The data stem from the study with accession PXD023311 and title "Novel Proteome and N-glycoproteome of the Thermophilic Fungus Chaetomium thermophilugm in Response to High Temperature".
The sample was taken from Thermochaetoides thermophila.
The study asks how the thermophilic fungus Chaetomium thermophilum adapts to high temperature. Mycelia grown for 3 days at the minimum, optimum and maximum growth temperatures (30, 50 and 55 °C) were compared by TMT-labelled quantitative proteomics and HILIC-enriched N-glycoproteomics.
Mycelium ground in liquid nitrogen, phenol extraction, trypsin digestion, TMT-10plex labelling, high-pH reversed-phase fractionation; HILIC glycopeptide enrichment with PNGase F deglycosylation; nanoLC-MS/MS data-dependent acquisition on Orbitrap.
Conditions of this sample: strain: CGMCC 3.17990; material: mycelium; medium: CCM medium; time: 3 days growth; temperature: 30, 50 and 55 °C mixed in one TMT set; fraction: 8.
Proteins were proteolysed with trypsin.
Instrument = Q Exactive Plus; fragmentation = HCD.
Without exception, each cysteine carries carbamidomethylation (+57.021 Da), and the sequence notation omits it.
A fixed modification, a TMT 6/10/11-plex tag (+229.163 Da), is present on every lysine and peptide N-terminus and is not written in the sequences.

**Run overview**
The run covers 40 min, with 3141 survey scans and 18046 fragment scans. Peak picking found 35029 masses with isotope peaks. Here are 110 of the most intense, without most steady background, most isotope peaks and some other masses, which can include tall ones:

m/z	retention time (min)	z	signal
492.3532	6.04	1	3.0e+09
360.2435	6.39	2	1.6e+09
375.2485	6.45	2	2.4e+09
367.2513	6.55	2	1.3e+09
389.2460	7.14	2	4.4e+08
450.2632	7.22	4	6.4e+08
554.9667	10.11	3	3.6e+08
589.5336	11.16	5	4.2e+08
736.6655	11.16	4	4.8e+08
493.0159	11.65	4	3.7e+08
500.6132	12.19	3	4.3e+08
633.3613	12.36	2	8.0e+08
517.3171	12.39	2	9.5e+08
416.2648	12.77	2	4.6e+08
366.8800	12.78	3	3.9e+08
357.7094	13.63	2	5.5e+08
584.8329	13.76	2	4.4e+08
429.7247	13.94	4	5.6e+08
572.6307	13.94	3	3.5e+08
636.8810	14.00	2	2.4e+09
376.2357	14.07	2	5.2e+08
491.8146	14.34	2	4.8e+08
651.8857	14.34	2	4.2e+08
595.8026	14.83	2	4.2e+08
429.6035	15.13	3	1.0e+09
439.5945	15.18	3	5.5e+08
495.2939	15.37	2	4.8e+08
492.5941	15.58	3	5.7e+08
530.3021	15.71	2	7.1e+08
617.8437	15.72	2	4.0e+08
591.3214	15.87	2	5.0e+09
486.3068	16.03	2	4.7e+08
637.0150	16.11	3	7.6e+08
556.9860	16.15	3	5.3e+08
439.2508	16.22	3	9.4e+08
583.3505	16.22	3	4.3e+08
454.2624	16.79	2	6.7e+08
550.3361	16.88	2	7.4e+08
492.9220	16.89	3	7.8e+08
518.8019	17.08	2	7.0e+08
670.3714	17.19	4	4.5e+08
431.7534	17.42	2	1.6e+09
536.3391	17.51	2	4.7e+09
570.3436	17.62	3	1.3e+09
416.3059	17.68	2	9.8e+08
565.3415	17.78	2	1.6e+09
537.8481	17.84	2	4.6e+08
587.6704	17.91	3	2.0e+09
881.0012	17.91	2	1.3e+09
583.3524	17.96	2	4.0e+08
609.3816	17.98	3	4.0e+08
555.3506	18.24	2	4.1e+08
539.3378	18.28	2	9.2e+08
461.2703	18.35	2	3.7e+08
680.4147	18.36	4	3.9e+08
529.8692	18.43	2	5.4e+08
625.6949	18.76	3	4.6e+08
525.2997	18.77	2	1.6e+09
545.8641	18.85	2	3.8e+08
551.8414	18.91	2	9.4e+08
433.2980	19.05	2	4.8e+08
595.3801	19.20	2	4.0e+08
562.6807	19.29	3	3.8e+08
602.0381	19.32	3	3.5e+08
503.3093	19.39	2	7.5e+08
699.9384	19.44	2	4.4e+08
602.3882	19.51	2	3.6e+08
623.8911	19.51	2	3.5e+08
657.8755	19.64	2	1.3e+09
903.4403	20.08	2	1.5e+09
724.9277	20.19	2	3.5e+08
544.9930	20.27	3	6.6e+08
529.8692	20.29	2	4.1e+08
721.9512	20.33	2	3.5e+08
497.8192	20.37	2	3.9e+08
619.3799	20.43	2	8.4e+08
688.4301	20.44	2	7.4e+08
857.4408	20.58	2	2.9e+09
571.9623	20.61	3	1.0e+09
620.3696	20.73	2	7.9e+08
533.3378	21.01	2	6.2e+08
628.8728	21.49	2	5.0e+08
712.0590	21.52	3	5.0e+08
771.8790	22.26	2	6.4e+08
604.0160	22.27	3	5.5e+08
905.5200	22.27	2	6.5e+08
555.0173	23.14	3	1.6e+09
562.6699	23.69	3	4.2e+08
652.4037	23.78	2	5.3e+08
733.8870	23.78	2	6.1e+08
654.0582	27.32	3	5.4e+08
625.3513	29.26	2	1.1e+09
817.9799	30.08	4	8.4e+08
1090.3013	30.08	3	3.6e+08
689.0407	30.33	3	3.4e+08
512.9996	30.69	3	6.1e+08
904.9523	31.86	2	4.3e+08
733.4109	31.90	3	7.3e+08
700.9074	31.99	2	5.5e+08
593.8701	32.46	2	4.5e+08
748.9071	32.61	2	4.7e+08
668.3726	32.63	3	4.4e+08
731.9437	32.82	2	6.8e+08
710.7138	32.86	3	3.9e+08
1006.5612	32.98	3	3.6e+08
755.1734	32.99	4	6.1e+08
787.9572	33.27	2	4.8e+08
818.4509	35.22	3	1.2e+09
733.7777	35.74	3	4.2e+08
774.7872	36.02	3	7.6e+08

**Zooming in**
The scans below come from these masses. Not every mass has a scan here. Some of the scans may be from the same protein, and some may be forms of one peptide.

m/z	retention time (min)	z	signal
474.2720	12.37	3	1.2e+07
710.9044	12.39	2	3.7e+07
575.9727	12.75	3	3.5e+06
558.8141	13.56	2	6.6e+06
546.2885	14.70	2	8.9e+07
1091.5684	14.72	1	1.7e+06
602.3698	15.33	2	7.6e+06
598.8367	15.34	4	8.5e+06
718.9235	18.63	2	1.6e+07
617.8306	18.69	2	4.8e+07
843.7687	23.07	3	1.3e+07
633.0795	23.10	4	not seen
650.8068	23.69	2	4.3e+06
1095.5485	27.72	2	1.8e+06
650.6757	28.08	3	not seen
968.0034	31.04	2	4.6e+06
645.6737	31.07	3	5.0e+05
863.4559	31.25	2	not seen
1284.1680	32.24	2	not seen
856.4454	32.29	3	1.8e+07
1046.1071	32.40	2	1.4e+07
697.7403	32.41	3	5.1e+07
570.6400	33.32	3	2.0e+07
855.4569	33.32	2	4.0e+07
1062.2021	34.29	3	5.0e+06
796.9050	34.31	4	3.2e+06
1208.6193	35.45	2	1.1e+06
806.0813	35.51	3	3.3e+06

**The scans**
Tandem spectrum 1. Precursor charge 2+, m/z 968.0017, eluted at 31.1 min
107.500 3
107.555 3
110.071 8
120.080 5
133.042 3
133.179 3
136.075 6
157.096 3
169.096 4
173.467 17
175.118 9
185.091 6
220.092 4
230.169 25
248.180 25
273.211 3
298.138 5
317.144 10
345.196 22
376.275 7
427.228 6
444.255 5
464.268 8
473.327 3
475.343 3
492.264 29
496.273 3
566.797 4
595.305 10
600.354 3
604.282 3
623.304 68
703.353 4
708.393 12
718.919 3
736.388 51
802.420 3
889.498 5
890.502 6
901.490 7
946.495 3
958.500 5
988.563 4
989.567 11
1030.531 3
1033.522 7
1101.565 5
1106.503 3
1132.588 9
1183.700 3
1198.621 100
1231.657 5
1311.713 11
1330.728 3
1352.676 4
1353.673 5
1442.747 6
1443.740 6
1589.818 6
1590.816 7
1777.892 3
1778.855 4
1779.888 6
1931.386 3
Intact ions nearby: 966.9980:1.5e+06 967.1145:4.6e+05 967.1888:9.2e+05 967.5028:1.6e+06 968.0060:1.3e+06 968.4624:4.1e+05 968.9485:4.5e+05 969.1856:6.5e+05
Peaks accounted for:
175.118,y1
444.255,y4
604.282,y5
703.353,y6
802.420,y7
901.490,y8
1030.531,y9
1101.565,y10
1198.621,y11
1311.713,y12
1442.747,y13
1589.818,y14
345.196,b1
492.264,b2
623.304,b3
736.388,b4
1033.522,b7
1132.588,b8
1231.657,b9
1330.728,b10
427.228,y4-NH3
464.268,a2
595.305,a3
708.393,a4
958.500,precursor-H2O^2+
169.096,int(PA)
298.138,int(PAE)
496.273,int(PAEVV)
120.080,imm F
133.042,imm C(cam)
230.169,whole tag
1443.740,y13 iso1
1590.816,y14 iso1
Call: DFMIPAEVVVCPTAR as its M+1 isotope
ID confidence: very strong, 99%
Close rivals: -
From: Pantoate--beta-alanine ligase (CTHT_0031170, G0S4J3, Chaetomium thermophilum)

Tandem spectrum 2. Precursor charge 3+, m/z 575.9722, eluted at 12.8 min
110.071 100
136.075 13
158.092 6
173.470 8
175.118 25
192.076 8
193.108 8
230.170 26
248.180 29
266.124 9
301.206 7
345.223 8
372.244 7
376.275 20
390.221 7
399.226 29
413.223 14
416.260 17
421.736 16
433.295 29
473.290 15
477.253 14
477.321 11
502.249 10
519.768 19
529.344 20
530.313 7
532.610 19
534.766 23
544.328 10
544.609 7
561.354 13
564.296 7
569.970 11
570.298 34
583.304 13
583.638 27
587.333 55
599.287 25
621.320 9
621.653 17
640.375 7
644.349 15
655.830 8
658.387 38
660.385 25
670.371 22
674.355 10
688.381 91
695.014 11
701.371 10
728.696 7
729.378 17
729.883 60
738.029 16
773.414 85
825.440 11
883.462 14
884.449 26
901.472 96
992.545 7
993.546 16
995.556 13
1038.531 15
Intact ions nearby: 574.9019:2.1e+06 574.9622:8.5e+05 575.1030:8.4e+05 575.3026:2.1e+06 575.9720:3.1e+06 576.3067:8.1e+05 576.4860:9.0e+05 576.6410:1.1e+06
Peaks accounted for:
175.118,y1
345.223,y3
416.260,y4
529.344,y5
658.387,y6
773.414,y7
901.472,y8
1038.531,y9
519.768,y9^2+
570.298,y10^2+
301.206,b1
372.244,b2
473.290,b3
587.333,b4
688.381,b5
825.440,b6
413.223,b6^2+
477.253,b7^2+
534.766,b8^2+
599.287,b9^2+
655.830,b10^2+
158.092,y1-NH3
640.375,y6-H2O
883.462,y8-H2O
884.449,y8-NH3
670.371,b5-H2O
660.385,a5
569.970,precursor-H2O^3+
266.124,int(HQ)
110.071,imm H
230.170,whole tag
Call: AATNTHQDELAGLR
ID confidence: very strong, 99%
Close rivals: -
From: Filamentation protein (CTHT_0025140, G0S5Q9, Chaetomium thermophilum)

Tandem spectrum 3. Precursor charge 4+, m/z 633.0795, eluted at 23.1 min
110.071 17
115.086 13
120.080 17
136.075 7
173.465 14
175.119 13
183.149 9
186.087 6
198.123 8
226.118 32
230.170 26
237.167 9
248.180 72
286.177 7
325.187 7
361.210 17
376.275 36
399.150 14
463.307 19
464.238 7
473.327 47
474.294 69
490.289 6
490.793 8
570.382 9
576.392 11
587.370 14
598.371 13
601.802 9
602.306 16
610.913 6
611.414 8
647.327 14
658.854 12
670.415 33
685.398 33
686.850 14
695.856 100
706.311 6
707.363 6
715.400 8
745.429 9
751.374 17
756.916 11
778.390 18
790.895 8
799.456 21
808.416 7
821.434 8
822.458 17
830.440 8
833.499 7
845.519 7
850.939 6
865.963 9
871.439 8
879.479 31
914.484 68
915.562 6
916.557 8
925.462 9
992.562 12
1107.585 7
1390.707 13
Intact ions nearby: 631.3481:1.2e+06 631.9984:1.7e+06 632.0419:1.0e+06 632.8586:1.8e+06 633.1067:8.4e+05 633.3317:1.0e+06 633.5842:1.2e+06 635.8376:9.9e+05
Peaks accounted for:
175.119,y1
598.371,y6
685.398,y7
822.458,y8
879.479,y9
992.562,y10
1107.585,y11
647.327,y13^2+
1390.707,y14
695.856,y14^2+
464.238,y14^3+
808.416,y16^2+
361.210,b1
474.294,b2
670.415,b4
799.456,b5
914.484,b6
686.850,y14-H2O^2+
751.374,y15-NH3^2+
198.123,int(PQ-CO)
226.118,int(PQ)
325.187,int(GGPL)
399.150,int(PGED)
110.071,imm H
230.170,whole tag
Call: MLPVEDPQPGEDLGHSGGPLVR
ID confidence: very strong, 99%
Close rivals: -
From: Pantoate--beta-alanine ligase (CTHT_0031170, G0S4J3, Chaetomium thermophilum)

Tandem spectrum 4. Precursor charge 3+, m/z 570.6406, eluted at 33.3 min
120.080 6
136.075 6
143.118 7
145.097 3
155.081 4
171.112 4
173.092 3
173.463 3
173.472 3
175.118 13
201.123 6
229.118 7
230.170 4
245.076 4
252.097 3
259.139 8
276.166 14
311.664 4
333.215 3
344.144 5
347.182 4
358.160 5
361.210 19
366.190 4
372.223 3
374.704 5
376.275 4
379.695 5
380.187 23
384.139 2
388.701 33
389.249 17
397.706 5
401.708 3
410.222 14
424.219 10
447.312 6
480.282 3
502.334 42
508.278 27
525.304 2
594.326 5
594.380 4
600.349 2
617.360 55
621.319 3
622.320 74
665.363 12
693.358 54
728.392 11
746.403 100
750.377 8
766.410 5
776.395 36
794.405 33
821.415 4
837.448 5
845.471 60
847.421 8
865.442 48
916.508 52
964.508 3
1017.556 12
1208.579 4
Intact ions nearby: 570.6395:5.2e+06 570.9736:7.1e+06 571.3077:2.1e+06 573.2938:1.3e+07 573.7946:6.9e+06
Peaks accounted for:
175.118,y1
276.166,y2
389.249,y3
502.334,y4
617.360,y5
746.403,y6
845.471,y7
916.508,y8
1017.556,y9
361.210,b1
508.278,b2
622.320,b3
693.358,b4
794.405,b5
865.442,b6
964.508,b7
1208.579,b9
259.139,y2-NH3
372.223,y3-NH3
728.392,y6-H2O
776.395,b5-H2O
333.215,a1
480.282,a2
594.326,a3
665.363,a4
766.410,a5
837.448,a6
143.118,int(AV-CO)
145.097,int(AT-CO)
155.081,int(AT-H2O)
171.112,int(AV)
173.092,int(AT)
201.123,int(VE-CO)
229.118,int(VE)
245.076,int(ED)
344.144,int(VED)
358.160,int(EDL)
120.080,imm F
230.170,whole tag
Call: MFNATAVEDLITR
ID confidence: very strong, 99%
Close rivals: -
From: Thiamine thiazole synthase (CTHT_0017160, G0S2G6, Chaetomium thermophilum)

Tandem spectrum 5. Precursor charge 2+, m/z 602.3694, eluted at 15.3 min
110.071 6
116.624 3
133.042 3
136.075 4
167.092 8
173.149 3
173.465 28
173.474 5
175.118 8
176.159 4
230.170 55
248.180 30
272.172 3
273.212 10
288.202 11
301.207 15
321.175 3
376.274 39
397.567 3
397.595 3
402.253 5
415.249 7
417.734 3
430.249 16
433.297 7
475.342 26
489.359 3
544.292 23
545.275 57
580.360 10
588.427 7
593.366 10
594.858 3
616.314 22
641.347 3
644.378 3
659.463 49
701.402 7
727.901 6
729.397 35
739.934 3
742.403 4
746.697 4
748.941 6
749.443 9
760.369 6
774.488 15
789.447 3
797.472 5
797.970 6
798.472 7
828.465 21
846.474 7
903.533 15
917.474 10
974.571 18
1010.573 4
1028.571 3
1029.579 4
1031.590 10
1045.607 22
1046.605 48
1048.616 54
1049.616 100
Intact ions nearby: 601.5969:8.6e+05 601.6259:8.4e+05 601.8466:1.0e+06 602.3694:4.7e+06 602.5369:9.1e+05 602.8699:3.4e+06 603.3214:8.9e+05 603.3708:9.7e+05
Peaks accounted for:
376.274,y1
475.342,y2
588.427,y3
659.463,y4
774.488,y5
903.533,y6
301.207,b1
430.249,b2
545.275,b3
616.314,b4
729.397,b5
828.465,b6
273.212,a1
402.253,a2
701.402,a5
593.366,precursor-H2O^2+
230.170,whole tag
Call: AEDAIVK
ID confidence: very strong, 99%
Close rivals: -
From: Thiamine thiazole synthase (CTHT_0017160, G0S2G6, Chaetomium thermophilum)

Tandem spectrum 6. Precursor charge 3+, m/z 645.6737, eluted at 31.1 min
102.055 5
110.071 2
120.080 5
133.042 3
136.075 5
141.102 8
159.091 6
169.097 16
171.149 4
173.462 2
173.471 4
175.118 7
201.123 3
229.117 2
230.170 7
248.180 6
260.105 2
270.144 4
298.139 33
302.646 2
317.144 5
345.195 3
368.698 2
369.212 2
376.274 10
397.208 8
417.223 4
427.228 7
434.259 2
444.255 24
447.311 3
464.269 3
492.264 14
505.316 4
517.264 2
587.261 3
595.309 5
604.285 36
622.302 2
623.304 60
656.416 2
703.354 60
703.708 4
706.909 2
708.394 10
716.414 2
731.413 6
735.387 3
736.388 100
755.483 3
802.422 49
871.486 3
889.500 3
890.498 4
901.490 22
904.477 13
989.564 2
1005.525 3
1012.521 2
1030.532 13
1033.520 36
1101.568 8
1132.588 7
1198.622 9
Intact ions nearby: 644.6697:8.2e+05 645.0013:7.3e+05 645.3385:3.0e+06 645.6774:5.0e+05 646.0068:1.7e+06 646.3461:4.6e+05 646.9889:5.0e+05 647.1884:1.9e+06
Peaks accounted for:
175.118,y1
444.255,y4
604.285,y5
302.646,y5^2+
703.354,y6
802.422,y7
901.490,y8
1030.532,y9
1101.568,y10
1198.622,y11
345.195,b1
492.264,b2
623.304,b3
736.388,b4
904.477,b6
1033.520,b7
1132.588,b8
427.228,y4-NH3
587.261,y5-NH3
1012.521,y9-H2O
464.269,a2
595.309,a3
708.394,a4
1005.525,a7
141.102,int(PA-CO)
169.097,int(PA)
201.123,int(EV-CO)
229.117,int(EV)
260.105,int(VC)
270.144,int(PTA)
298.139,int(PAE)
397.208,int(PAEV)
102.055,imm E
120.080,imm F
133.042,imm C(cam)
230.170,whole tag
Call: DFMIPAEVVVCPTAR as its M+1 isotope
ID confidence: very strong, 99%
Close rivals: -
From: Pantoate--beta-alanine ligase (CTHT_0031170, G0S4J3, Chaetomium thermophilum)

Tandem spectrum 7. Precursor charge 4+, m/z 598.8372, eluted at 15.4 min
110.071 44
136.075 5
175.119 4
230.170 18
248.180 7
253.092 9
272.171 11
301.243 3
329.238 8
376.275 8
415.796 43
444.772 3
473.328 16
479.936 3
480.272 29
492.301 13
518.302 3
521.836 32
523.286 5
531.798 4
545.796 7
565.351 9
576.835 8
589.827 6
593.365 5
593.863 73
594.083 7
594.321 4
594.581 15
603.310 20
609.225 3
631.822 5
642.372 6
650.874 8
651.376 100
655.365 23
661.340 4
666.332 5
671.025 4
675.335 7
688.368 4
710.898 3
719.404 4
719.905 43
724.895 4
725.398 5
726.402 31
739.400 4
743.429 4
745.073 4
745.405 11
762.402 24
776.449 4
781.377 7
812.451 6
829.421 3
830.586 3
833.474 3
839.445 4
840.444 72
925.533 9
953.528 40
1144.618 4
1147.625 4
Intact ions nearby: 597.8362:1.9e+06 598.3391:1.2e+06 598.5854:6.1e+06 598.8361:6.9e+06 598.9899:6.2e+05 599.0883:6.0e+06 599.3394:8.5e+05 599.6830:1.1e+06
Peaks accounted for:
376.275,y1
473.328,y2
830.586,y3
415.796,y3^2+
521.836,y5^2+
565.351,y6^2+
593.863,y7^2+
651.376,y8^2+
719.905,y9^2+
480.272,y9^3+
776.449,y10^2+
833.474,y11^2+
688.368,y14^3+
329.238,b1
492.301,b2
655.365,b3
726.402,b4
840.444,b5
953.528,b6
545.796,b7^2+
603.310,b8^2+
631.822,b9^2+
675.335,b10^2+
781.377,b12^2+
642.372,y8-H2O^2+
710.898,y9-H2O^2+
666.332,b10-H2O^2+
301.243,a1
812.451,a5
925.533,a6
594.083,precursor-H2O^4+
253.092,int(HD)
110.071,imm H
136.075,imm Y
230.170,whole tag
Call: VYYANLHDGSPDKPK as its M+1 isotope
ID confidence: very strong, 99%
Close rivals: -
From: Nucleoporin POM152 (POM152, G0SB44, Chaetomium thermophilum)

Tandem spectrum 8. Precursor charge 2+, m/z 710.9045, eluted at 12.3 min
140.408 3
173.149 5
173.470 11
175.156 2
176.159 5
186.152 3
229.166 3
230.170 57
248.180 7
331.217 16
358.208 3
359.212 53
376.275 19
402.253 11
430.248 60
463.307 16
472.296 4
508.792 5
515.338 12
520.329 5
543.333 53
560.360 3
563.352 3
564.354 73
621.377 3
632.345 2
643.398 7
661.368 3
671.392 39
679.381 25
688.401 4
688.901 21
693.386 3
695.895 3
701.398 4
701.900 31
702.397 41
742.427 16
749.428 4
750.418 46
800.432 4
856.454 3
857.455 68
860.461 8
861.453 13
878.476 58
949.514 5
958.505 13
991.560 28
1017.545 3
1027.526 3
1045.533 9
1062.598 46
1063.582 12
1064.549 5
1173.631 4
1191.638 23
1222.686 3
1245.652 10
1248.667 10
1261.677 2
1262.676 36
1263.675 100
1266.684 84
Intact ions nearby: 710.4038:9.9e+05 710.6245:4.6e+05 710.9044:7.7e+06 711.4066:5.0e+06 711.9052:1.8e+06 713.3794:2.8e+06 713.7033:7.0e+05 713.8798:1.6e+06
Peaks accounted for:
376.275,y1
463.307,y2
564.354,y3
679.381,y4
750.418,y5
878.476,y6
991.560,y7
1062.598,y8
359.212,b1
430.248,b2
543.333,b3
671.392,b4
742.427,b5
857.455,b6
958.505,b7
1045.533,b8
661.368,y4-H2O
860.461,y6-H2O
861.453,y6-NH3
1027.526,b8-H2O
331.217,a1
402.253,a2
515.338,a3
643.398,a4
1017.545,a8
701.900,precursor-H2O^2+
702.397,precursor-NH3^2+
230.170,whole tag
Call: EAIQADTSK
ID confidence: very strong, 99%
Close rivals: -
From: Nucleoporin POM152 (POM152, G0SB44, Chaetomium thermophilum)

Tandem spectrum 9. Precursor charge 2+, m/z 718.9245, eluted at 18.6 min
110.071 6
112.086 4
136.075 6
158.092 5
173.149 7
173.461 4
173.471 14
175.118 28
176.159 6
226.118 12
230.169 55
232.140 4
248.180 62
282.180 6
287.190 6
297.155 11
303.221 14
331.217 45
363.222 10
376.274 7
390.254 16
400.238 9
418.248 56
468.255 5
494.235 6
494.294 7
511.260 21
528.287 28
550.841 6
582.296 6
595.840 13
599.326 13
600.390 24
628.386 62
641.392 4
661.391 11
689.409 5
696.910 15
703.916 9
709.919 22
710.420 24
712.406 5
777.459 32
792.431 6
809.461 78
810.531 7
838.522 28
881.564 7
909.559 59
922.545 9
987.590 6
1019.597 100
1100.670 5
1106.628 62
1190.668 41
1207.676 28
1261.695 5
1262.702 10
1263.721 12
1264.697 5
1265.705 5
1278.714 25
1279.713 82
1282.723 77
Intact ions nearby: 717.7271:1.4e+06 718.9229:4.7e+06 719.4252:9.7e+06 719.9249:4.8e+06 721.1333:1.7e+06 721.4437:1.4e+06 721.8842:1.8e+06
Peaks accounted for:
175.118,y1
232.140,y2
528.287,y5
599.326,y6
712.406,y7
809.461,y8
922.545,y9
1019.597,y10
1106.628,y11
331.217,b1
418.248,b2
628.386,b4
838.522,b6
909.559,b7
158.092,y1-NH3
511.260,y5-NH3
582.296,y6-NH3
792.431,y8-NH3
400.238,b2-H2O
303.221,a1
390.254,a2
600.390,a4
810.531,a6
881.564,a7
709.919,precursor-H2O^2+
226.118,int(PQ)
282.180,int(PLA)
297.155,int(APQ)
112.086,imm R-NH3
230.169,whole tag
710.420,precursor-H2O^2+ iso1
Call: TSPLPLAPQAGR
ID confidence: very strong, 99%
Close rivals: -
From: Nucleoporin POM152 (POM152, G0SB44, Chaetomium thermophilum)

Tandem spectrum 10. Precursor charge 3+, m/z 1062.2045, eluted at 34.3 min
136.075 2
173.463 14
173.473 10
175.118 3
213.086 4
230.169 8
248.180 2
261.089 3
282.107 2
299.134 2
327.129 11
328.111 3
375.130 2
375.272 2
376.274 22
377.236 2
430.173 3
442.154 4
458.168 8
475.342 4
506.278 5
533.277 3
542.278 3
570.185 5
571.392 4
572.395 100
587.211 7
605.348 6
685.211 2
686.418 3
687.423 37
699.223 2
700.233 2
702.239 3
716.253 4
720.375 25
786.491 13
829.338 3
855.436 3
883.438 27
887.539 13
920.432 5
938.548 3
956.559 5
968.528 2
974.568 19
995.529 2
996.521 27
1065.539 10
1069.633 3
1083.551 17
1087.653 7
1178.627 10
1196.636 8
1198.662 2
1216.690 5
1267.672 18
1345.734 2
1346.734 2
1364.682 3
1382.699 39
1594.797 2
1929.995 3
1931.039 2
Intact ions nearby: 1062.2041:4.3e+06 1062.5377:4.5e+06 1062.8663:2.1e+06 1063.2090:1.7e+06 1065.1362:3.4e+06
Peaks accounted for:
376.274,y1
475.342,y2
572.395,y3
687.423,y4
786.491,y5
887.539,y6
974.568,y7
1087.653,y8
1216.690,y9
1345.734,y10
377.236,b1
506.278,b2
605.348,b3
720.375,b4
883.438,b5
996.521,b6
1083.551,b7
1196.636,b8
1267.672,b9
1382.699,b10
956.559,y7-H2O
1069.633,y8-H2O
1065.539,b7-H2O
1178.627,b8-H2O
1364.682,b10-H2O
855.436,a5
968.528,a6
213.086,int(DP)
261.089,int(ME)
327.129,int(PDN)
328.111,int(DPD)
375.130,int(NME)
442.154,int(DPDN)
458.168,int(PDNM)
587.211,int(PDNME)
716.253,int(PDNMEE)
136.075,imm Y
230.169,whole tag
1346.734,y10 iso1
Call: FEVDYISLADPDNMEELSTVDPVK
ID confidence: very strong, 99%
Close rivals: -
From: Pantoate--beta-alanine ligase (CTHT_0031170, G0S4J3, Chaetomium thermophilum)

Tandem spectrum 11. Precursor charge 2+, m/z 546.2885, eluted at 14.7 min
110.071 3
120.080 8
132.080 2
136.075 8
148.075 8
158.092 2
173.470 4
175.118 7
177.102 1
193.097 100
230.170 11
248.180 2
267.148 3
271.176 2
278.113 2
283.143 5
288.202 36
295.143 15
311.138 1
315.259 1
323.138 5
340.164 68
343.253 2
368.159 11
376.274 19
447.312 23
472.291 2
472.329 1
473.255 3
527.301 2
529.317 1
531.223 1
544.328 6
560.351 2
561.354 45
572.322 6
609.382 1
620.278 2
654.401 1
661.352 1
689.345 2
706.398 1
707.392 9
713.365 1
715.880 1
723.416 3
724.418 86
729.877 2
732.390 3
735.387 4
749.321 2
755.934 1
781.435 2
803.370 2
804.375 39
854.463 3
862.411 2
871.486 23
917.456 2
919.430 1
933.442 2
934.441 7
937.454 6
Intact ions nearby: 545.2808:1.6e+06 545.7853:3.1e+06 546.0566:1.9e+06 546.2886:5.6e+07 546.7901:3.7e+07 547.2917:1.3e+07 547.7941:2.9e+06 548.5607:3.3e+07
Peaks accounted for:
175.118,y1
288.202,y2
620.278,y5
749.321,y6
343.253,b1
472.291,b2
529.317,b3
689.345,b4
804.375,b5
917.456,b6
158.092,y1-NH3
271.176,y2-NH3
315.259,a1
661.352,a4
230.170,whole tag
Call: LEGCDLR
ID confidence: very strong, 99%
Close rivals: -
From: Nucleoporin POM152 (POM152, G0SB44, Chaetomium thermophilum)

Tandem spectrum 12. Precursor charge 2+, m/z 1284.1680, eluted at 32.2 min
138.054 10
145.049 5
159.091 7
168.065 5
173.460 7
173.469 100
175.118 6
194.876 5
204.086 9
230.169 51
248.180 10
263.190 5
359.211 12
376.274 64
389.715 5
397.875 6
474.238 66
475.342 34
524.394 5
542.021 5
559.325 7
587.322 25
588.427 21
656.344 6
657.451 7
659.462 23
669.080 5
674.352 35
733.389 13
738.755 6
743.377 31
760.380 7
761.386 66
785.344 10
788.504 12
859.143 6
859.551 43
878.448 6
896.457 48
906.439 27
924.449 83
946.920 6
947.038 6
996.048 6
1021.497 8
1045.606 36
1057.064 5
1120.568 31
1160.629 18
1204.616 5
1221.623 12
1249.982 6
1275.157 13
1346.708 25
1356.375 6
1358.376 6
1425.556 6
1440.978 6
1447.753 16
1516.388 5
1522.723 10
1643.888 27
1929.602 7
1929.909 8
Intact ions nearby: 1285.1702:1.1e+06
Peaks accounted for:
376.274,y1
475.342,y2
588.427,y3
659.462,y4
788.504,y5
1045.606,y8
1160.629,y9
1346.708,y10
1447.753,y11
1643.888,y13
359.211,b1
474.238,b2
587.322,b3
674.352,b4
761.386,b5
924.449,b6
1021.497,b7
1120.568,b8
1221.623,b9
1522.723,b11
656.344,b4-H2O
743.377,b5-H2O
906.439,b6-H2O
559.325,a3
733.389,a5
896.457,a6
1275.157,precursor-H2O^2+
159.091,imm W
230.169,whole tag
Call: EDLSSYPVTWDADAEALVK
ID confidence: very strong, 99%
Close rivals: -
From: Pantoate--beta-alanine ligase (CTHT_0031170, G0S4J3, Chaetomium thermophilum)

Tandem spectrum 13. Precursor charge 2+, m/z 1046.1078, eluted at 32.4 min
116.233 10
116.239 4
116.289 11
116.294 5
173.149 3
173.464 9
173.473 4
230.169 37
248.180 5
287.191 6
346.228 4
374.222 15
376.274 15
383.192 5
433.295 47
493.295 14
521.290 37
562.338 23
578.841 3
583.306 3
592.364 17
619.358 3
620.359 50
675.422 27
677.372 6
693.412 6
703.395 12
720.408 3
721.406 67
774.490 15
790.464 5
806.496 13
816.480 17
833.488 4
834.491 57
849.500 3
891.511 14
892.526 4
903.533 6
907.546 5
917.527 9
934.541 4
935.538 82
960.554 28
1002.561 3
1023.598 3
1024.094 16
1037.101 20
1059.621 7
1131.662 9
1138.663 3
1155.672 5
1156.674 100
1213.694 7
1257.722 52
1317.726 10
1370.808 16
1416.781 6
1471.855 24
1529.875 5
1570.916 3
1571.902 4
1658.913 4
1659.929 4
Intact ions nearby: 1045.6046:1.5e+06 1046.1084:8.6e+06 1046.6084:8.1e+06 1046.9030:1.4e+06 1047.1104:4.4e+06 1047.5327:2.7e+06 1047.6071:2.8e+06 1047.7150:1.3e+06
Peaks accounted for:
376.274,y1
433.295,y2
562.338,y3
675.422,y4
774.490,y5
903.533,y6
960.554,y7
1059.621,y8
1156.674,y9
578.841,y9^2+
1257.722,y10
1370.808,y11
1471.855,y12
1570.916,y13
287.191,b1
374.222,b2
521.290,b3
620.359,b4
721.406,b5
834.491,b6
935.538,b7
1131.662,b9
1317.726,b11
1416.781,b12
1529.875,b13
1658.913,b14
1138.663,y9-H2O
703.395,b5-H2O
816.480,b6-H2O
917.527,b7-H2O
346.228,a2
493.295,a3
592.364,a4
693.412,a5
806.496,a6
907.546,a7
1037.101,precursor-H2O^2+
383.192,int(PVGE)
230.169,whole tag
1659.929,b14 iso1
Call: GSFVTITPVGEVLEGK
ID confidence: very strong, 99%
Close rivals: -
From: Pantoate--beta-alanine ligase (CTHT_0031170, G0S4J3, Chaetomium thermophilum)

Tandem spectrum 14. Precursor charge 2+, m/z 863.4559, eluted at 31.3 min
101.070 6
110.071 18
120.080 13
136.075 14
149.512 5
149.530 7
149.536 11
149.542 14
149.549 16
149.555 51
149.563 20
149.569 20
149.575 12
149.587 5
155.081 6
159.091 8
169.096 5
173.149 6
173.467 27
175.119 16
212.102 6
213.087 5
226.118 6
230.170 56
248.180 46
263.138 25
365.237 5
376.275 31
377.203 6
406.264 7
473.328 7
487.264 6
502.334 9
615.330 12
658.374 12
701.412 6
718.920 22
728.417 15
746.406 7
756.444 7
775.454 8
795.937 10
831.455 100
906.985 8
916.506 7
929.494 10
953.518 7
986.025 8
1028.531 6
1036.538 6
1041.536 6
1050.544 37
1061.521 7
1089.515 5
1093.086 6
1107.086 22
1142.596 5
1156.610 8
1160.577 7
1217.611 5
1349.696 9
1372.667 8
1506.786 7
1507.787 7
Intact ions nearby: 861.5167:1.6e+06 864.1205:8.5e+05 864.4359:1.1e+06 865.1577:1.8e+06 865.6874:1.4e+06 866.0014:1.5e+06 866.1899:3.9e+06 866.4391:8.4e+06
Relative to scan 4, the neutral mass is about 16.00 Da heavier. The peaks in common include that scan's y1, y4, y6 and y8. Moved by the same mass: that scan's b1 to 377.203.
Peaks accounted for:
175.119,y1
502.334,y4
746.406,y6
916.506,y8
1349.696,y12
377.203,b1
1160.577,b9-CH4SO
831.455,precursor-CH4SO^2+
120.080,imm F
230.170,whole tag
Call: M(ox)FNATAVEDLITR
ID confidence: strong, 90%
Close rivals: -
From: Thiamine thiazole synthase (CTHT_0017160, G0S2G6, Chaetomium thermophilum)

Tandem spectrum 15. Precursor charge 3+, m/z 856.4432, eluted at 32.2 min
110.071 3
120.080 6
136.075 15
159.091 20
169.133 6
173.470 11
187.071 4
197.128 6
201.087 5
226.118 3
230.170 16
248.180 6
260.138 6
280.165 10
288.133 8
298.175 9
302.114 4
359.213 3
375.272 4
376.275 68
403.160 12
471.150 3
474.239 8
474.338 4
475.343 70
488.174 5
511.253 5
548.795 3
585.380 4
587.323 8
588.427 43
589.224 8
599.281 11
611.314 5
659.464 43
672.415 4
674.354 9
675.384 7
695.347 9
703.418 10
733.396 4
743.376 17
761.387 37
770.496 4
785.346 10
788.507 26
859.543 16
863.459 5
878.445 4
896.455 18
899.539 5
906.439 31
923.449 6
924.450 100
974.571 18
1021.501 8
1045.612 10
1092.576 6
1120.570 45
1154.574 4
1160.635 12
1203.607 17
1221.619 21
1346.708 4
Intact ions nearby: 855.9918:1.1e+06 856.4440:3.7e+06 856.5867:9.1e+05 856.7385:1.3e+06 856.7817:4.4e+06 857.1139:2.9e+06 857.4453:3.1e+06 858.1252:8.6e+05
The same neutral mass as scan 12, in a different charge state and at about the same time. Recurring here: that scan's y1, y2, y3, y4, y5, y8, y9 and y10.
Peaks accounted for:
376.275,y1
475.343,y2
588.427,y3
659.464,y4
788.507,y5
859.543,y6
974.571,y7
1045.612,y8
1160.635,y9
1346.708,y10
359.213,b1
474.239,b2
587.323,b3
674.354,b4
761.387,b5
924.450,b6
1021.501,b7
1120.570,b8
1221.619,b9
770.496,y5-H2O
743.376,b5-H2O
906.439,b6-H2O
1203.607,b9-H2O
733.396,a5
896.455,a6
1092.576,a8
169.133,int(PV-CO)
187.071,int(DA)
197.128,int(PV)
201.087,int(AE)
260.138,int(TW-CO)
280.165,int(PVT-H2O)
288.133,int(TW)
298.175,int(PVT)
302.114,int(WD)
403.160,int(TWD)
488.174,int(WDAD)
599.281,int(PVTWD)
136.075,imm Y
159.091,imm W
230.170,whole tag
Call: EDLSSYPVTWDADAEALVK
ID confidence: very strong, 99%
Close rivals: -
From: Pantoate--beta-alanine ligase (CTHT_0031170, G0S4J3, Chaetomium thermophilum)

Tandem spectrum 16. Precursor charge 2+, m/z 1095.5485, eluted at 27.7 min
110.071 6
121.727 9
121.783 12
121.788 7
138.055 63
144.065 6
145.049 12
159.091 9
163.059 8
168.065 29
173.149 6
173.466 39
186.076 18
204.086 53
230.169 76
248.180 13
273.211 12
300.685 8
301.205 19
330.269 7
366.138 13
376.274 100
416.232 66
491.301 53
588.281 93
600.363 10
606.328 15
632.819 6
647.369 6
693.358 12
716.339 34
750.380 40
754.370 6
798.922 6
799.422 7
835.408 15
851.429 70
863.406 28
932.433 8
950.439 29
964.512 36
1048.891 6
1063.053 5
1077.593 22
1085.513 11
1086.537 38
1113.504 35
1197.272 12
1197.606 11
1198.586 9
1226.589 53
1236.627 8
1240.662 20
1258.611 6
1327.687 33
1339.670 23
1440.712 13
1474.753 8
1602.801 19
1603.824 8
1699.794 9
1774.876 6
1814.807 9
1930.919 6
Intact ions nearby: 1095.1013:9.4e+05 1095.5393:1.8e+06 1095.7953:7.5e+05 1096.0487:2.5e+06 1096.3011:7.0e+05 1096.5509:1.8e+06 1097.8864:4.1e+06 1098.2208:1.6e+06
Peaks accounted for:
376.274,y1
491.301,y2
606.328,y3
693.358,y4
750.380,y5
851.429,y6
964.512,y7
1077.593,y8
1240.662,y9
1327.687,y10
1474.753,y11
1602.801,y12
1774.876,y14
301.205,b1
416.232,b2
588.281,b4
716.339,b5
863.406,b6
950.439,b7
1113.504,b8
1226.589,b9
1339.670,b10
1440.712,b11
1699.794,b14
1814.807,b15
932.433,b7-H2O
273.211,a1
835.408,a6
1085.513,a8
1198.586,a9
1086.537,precursor-H2O^2+
230.169,whole tag
Call: ADGDQFSYLITGSDDK
ID confidence: very strong, 99%
Close rivals: -
From: Elongator complex protein 2 (CTHT_0062040, G0SE12, Chaetomium thermophilum)

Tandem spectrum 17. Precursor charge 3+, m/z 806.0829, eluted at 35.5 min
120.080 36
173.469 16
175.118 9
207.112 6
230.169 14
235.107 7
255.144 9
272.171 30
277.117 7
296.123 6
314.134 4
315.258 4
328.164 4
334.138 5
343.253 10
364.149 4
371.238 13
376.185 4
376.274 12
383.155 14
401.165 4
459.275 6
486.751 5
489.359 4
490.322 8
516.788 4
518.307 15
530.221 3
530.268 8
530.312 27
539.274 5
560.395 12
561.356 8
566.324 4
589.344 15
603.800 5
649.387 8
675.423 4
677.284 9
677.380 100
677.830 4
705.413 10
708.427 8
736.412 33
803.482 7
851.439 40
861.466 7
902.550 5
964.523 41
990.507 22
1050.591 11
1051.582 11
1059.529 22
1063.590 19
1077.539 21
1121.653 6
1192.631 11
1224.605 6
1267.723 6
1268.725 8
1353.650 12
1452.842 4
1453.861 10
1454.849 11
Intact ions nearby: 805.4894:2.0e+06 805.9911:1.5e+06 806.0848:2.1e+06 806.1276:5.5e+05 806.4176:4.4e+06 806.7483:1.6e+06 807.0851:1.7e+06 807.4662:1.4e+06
Peaks accounted for:
175.118,y1
272.171,y2
371.238,y3
518.307,y4
589.344,y5
736.412,y6
851.439,y7
964.523,y8
1063.590,y9
1192.631,y10
459.275,b2
530.312,b3
677.380,b4
861.466,b6
990.507,b7
1077.539,b8
1224.605,b9
1353.650,b10
255.144,y2-NH3
1059.529,b8-H2O
649.387,a4
207.112,int(SF-CO)
235.107,int(SF)
277.117,int(FE)
296.123,int(PSE-H2O)
314.134,int(PSE)
334.138,int(DFA)
364.149,int(ESF)
376.185,int(FEV)
401.165,int(PSES)
120.080,imm F
230.169,whole tag
Call: TQAFPSESFEVLDFAFVPR
ID confidence: very strong, 99%
Close rivals: -
From: Nucleoporin NUP133 (NUP133, G0S9A7, Chaetomium thermophilum)

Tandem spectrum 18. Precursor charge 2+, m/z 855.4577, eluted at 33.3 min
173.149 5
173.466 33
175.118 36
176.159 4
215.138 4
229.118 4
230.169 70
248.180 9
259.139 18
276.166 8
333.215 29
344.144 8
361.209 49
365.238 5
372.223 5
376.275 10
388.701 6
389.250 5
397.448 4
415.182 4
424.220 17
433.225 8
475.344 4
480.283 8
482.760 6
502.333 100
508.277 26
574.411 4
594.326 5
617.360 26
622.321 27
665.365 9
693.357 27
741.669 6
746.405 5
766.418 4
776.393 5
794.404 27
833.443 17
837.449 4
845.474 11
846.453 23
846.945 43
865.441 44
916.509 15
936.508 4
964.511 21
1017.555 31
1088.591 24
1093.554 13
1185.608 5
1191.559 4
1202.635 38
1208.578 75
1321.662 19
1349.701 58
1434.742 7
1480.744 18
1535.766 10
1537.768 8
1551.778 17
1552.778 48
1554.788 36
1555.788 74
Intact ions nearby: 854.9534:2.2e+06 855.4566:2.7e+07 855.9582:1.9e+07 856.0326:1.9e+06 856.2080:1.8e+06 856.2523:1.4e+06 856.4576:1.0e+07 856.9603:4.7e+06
Same neutral mass as scan 4, in a different charge state and at about the same time. The peaks in common include scan 4's y2, y3, y4, y5, y6, y7, y8 and y9.
Peaks accounted for:
175.118,y1
276.166,y2
389.250,y3
502.333,y4
617.360,y5
746.405,y6
845.474,y7
916.509,y8
1017.555,y9
1088.591,y10
1202.635,y11
1349.701,y12
361.209,b1
508.277,b2
622.321,b3
693.357,b4
794.404,b5
865.441,b6
964.511,b7
1093.554,b8
1208.578,b9
1321.662,b10
1434.742,b11
259.139,y2-NH3
372.223,y3-NH3
1185.608,y11-NH3
776.393,b5-H2O
1191.559,b9-NH3
333.215,a1
480.283,a2
594.326,a3
665.365,a4
837.449,a6
936.508,a7
846.453,precursor-H2O^2+
846.945,precursor-NH3^2+
215.138,int(IT)
229.118,int(VE)
344.144,int(VED)
415.182,int(AVED)
230.169,whole tag
Call: MFNATAVEDLITR
ID confidence: very strong, 99%
Close rivals: -
From: Thiamine thiazole synthase (CTHT_0017160, G0S2G6, Chaetomium thermophilum)

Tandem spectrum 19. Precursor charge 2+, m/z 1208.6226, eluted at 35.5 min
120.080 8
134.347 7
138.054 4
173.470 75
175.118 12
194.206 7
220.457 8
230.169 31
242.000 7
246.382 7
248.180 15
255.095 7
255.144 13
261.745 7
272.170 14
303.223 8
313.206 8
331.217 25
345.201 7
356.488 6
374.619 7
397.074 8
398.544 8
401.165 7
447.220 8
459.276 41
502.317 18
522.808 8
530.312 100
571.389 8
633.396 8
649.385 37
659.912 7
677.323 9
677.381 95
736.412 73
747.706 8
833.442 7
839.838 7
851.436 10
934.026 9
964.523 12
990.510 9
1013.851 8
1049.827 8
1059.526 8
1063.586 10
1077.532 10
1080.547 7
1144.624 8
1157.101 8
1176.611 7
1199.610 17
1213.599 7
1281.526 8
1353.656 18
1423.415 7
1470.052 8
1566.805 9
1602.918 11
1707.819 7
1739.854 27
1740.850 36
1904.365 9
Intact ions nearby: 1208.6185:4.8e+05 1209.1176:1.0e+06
The same neutral mass as scan 17, in a different charge state and at about the same time. Shared peaks include that scan's b8, b10, y1, y2, y6, y7, y8 and y9.
Peaks accounted for:
175.118,y1
272.170,y2
736.412,y6
851.436,y7
964.523,y8
1063.586,y9
1739.854,y15
331.217,b1
459.276,b2
530.312,b3
677.381,b4
990.510,b7
1077.532,b8
1353.656,b10
255.144,y2-NH3
1059.526,b8-H2O
303.223,a1
502.317,a3
649.385,a4
1199.610,precursor-H2O^2+
401.165,int(PSES)
447.220,int(LDFA)
120.080,imm F
230.169,whole tag
1740.850,y15 iso1
Call: TQAFPSESFEVLDFAFVPR
ID confidence: very strong, 99%
Close rivals: -
From: Nucleoporin NUP133 (NUP133, G0S9A7, Chaetomium thermophilum)

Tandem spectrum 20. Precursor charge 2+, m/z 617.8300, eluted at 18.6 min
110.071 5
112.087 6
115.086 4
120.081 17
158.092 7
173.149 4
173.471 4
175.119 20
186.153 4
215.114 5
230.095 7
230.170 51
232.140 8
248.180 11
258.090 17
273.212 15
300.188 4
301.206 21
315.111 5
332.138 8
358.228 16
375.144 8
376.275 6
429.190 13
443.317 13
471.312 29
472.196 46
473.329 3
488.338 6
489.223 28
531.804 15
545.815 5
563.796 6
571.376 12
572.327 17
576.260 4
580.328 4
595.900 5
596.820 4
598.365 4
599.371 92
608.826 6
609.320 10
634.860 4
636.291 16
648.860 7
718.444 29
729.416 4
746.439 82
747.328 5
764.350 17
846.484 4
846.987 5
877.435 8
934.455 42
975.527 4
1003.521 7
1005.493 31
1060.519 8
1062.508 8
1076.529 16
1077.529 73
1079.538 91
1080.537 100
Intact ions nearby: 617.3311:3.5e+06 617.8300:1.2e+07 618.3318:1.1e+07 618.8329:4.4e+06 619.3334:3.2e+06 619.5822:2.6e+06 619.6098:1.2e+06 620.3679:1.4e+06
Peaks accounted for:
175.119,y1
232.140,y2
489.223,y4
636.291,y5
764.350,y6
877.435,y7
934.455,y8
301.206,b1
358.228,b2
471.312,b3
599.371,b4
746.439,b5
1003.521,b7
158.092,y1-NH3
215.114,y2-NH3
375.144,y3-NH3
472.196,y4-NH3
747.328,y6-NH3
729.416,b5-NH3
273.212,a1
443.317,a3
571.376,a4
718.444,a5
975.527,a7
608.826,precursor-H2O^2+
609.320,precursor-NH3^2+
230.095,int(PC-CO)
258.090,int(PC)
315.111,int(PCG)
112.087,imm R-NH3
120.081,imm F
230.170,whole tag
Call: AGLQFPCGR
ID confidence: very strong, 99%
Close rivals: -
From: Histone H2A (CTHT_0007640, G0RYR6, Chaetomium thermophilum)

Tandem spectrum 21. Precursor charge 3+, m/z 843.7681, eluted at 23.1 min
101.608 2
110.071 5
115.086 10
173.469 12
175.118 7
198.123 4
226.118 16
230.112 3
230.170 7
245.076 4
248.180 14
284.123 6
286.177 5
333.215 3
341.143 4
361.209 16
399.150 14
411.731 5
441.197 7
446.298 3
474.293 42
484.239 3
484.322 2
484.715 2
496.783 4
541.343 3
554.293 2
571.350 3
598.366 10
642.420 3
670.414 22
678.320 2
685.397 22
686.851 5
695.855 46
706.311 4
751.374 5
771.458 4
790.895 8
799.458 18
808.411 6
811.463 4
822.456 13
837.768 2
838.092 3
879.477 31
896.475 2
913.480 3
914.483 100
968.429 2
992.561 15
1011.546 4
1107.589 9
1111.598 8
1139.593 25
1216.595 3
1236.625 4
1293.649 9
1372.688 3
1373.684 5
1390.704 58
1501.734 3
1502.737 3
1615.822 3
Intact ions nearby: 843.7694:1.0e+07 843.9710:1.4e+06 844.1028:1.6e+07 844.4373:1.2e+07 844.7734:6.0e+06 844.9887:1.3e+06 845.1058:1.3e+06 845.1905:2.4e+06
The same neutral mass as scan 3, in a different charge state and at about the same time. Shared peaks include that scan's y7, y8, y9, y10, y11, y14, y14^2+ and y16^2+.
Peaks accounted for:
175.118,y1
484.322,y4
541.343,y5
598.366,y6
685.397,y7
822.456,y8
411.731,y8^2+
879.477,y9
992.561,y10
496.783,y10^2+
1107.589,y11
554.293,y11^2+
1236.625,y12
1390.704,y14
695.855,y14^2+
1615.822,y16
808.411,y16^2+
361.209,b1
474.293,b2
571.350,b3
670.414,b4
799.458,b5
914.483,b6
1139.593,b8
1372.688,y14-H2O
1373.684,y14-NH3
686.851,y14-H2O^2+
1501.734,y15-NH3
751.374,y15-NH3^2+
896.475,b6-H2O
333.215,a1
446.298,a2
642.420,a4
771.458,a5
1111.598,a8
837.768,precursor-H2O^3+
838.092,precursor-NH3^3+
198.123,int(PQ-CO)
226.118,int(PQ)
245.076,int(ED)
284.123,int(PGE)
341.143,int(DPQ)
399.150,int(PGED)
441.197,int(PVED)
110.071,imm H
230.170,whole tag
1502.737,y15-NH3 iso1
Call: MLPVEDPQPGEDLGHSGGPLVR
ID confidence: very strong, 99%
Close rivals: -
From: Pantoate--beta-alanine ligase (CTHT_0031170, G0S4J3, Chaetomium thermophilum)

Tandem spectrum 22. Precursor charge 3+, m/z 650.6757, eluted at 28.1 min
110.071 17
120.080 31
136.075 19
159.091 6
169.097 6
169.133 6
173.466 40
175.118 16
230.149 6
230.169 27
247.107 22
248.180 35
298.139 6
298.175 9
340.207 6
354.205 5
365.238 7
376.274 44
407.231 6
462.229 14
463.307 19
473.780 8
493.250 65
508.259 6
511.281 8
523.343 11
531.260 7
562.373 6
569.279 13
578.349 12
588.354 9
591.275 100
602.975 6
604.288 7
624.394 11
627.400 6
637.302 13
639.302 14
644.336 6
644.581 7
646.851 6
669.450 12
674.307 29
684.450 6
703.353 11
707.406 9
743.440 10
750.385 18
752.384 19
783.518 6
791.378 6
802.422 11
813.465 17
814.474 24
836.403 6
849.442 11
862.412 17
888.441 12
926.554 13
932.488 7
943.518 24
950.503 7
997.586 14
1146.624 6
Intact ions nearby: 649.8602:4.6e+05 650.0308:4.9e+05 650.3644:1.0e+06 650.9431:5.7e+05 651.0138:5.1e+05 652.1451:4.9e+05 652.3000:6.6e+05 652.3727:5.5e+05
Peaks accounted for:
175.118,y1
604.288,y5
703.353,y6
802.422,y7
639.302,b3
752.384,b4
849.442,b5
120.080,imm F
230.169,whole tag
Call: DFM(ox)IPAEVVVCPTAR
ID confidence: strong, 90%
Close rivals: -
From: Pantoate--beta-alanine ligase (CTHT_0031170, G0S4J3, Chaetomium thermophilum)

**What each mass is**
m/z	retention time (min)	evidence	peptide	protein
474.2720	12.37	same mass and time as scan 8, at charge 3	EAIQADTSK	POM152
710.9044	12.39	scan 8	EAIQADTSK	POM152
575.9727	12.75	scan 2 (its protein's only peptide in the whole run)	AATNTHQDELAGLR	Filamentation protein (G0S5Q9) (rests on one peptide)
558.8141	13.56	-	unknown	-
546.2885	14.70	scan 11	LEGCDLR	POM152
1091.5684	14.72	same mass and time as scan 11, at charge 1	LEGCDLR	POM152
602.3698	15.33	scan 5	AEDAIVK	Thiamine thiazole synthase (G0S2G6)
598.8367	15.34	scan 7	VYYANLHDGSPDKPK as its M+1 isotope	POM152
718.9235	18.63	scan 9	TSPLPLAPQAGR	POM152
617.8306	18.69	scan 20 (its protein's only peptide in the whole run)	AGLQFPCGR	Histone H2A (G0RYR6) (rests on one peptide)
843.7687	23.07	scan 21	MLPVEDPQPGEDLGHSGGPLVR	Pantoate--beta-alanine ligase (G0S4J3)
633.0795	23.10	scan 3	MLPVEDPQPGEDLGHSGGPLVR	Pantoate--beta-alanine ligase (G0S4J3)
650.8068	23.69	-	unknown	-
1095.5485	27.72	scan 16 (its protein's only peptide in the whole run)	ADGDQFSYLITGSDDK	Elongator complex protein 2 (G0SE12) (rests on one peptide)
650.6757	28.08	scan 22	DFM(ox)IPAEVVVCPTAR	Pantoate--beta-alanine ligase (G0S4J3)
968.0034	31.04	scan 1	DFMIPAEVVVCPTAR as its M+1 isotope	Pantoate--beta-alanine ligase (G0S4J3)
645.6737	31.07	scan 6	DFMIPAEVVVCPTAR as its M+1 isotope	Pantoate--beta-alanine ligase (G0S4J3)
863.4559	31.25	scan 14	M(ox)FNATAVEDLITR	Thiamine thiazole synthase (G0S2G6)
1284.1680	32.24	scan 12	EDLSSYPVTWDADAEALVK	Pantoate--beta-alanine ligase (G0S4J3)
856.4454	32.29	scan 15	EDLSSYPVTWDADAEALVK	Pantoate--beta-alanine ligase (G0S4J3)
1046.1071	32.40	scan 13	GSFVTITPVGEVLEGK	Pantoate--beta-alanine ligase (G0S4J3)
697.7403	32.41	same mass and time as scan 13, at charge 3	GSFVTITPVGEVLEGK	Pantoate--beta-alanine ligase (G0S4J3)
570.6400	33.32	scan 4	MFNATAVEDLITR	Thiamine thiazole synthase (G0S2G6)
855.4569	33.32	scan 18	MFNATAVEDLITR	Thiamine thiazole synthase (G0S2G6)
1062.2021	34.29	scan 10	FEVDYISLADPDNMEELSTVDPVK	Pantoate--beta-alanine ligase (G0S4J3)
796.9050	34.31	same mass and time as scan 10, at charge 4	FEVDYISLADPDNMEELSTVDPVK	Pantoate--beta-alanine ligase (G0S4J3)
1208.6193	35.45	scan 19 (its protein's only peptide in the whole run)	TQAFPSESFEVLDFAFVPR	NUP133 (rests on one peptide)
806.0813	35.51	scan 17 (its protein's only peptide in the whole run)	TQAFPSESFEVLDFAFVPR	NUP133 (rests on one peptide)

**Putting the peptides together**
- Scans 1, 3, 6, 10, 12, 13, 15, 21 and 22: 5 peptides of Pantoate--beta-alanine ligase (CTHT_0031170, G0S4J3, Chaetomium thermophilum). These scans cover residues 88-106, 146-161, 205-219, 291-314 and 324-345 of its 356 residues.
- Scans 4, 5, 14 and 18: 2 peptides of Thiamine thiazole synthase (CTHT_0017160, G0S2G6, Chaetomium thermophilum). These scans cover residues 178-190 and 268-274 of its 330 residues.
- Scans 7, 8, 9 and 11: 4 peptides of Nucleoporin POM152 (POM152, G0SB44, Chaetomium thermophilum). These scans cover residues 36-47, 455-461, 796-810 and 929-937 of its 1270 residues.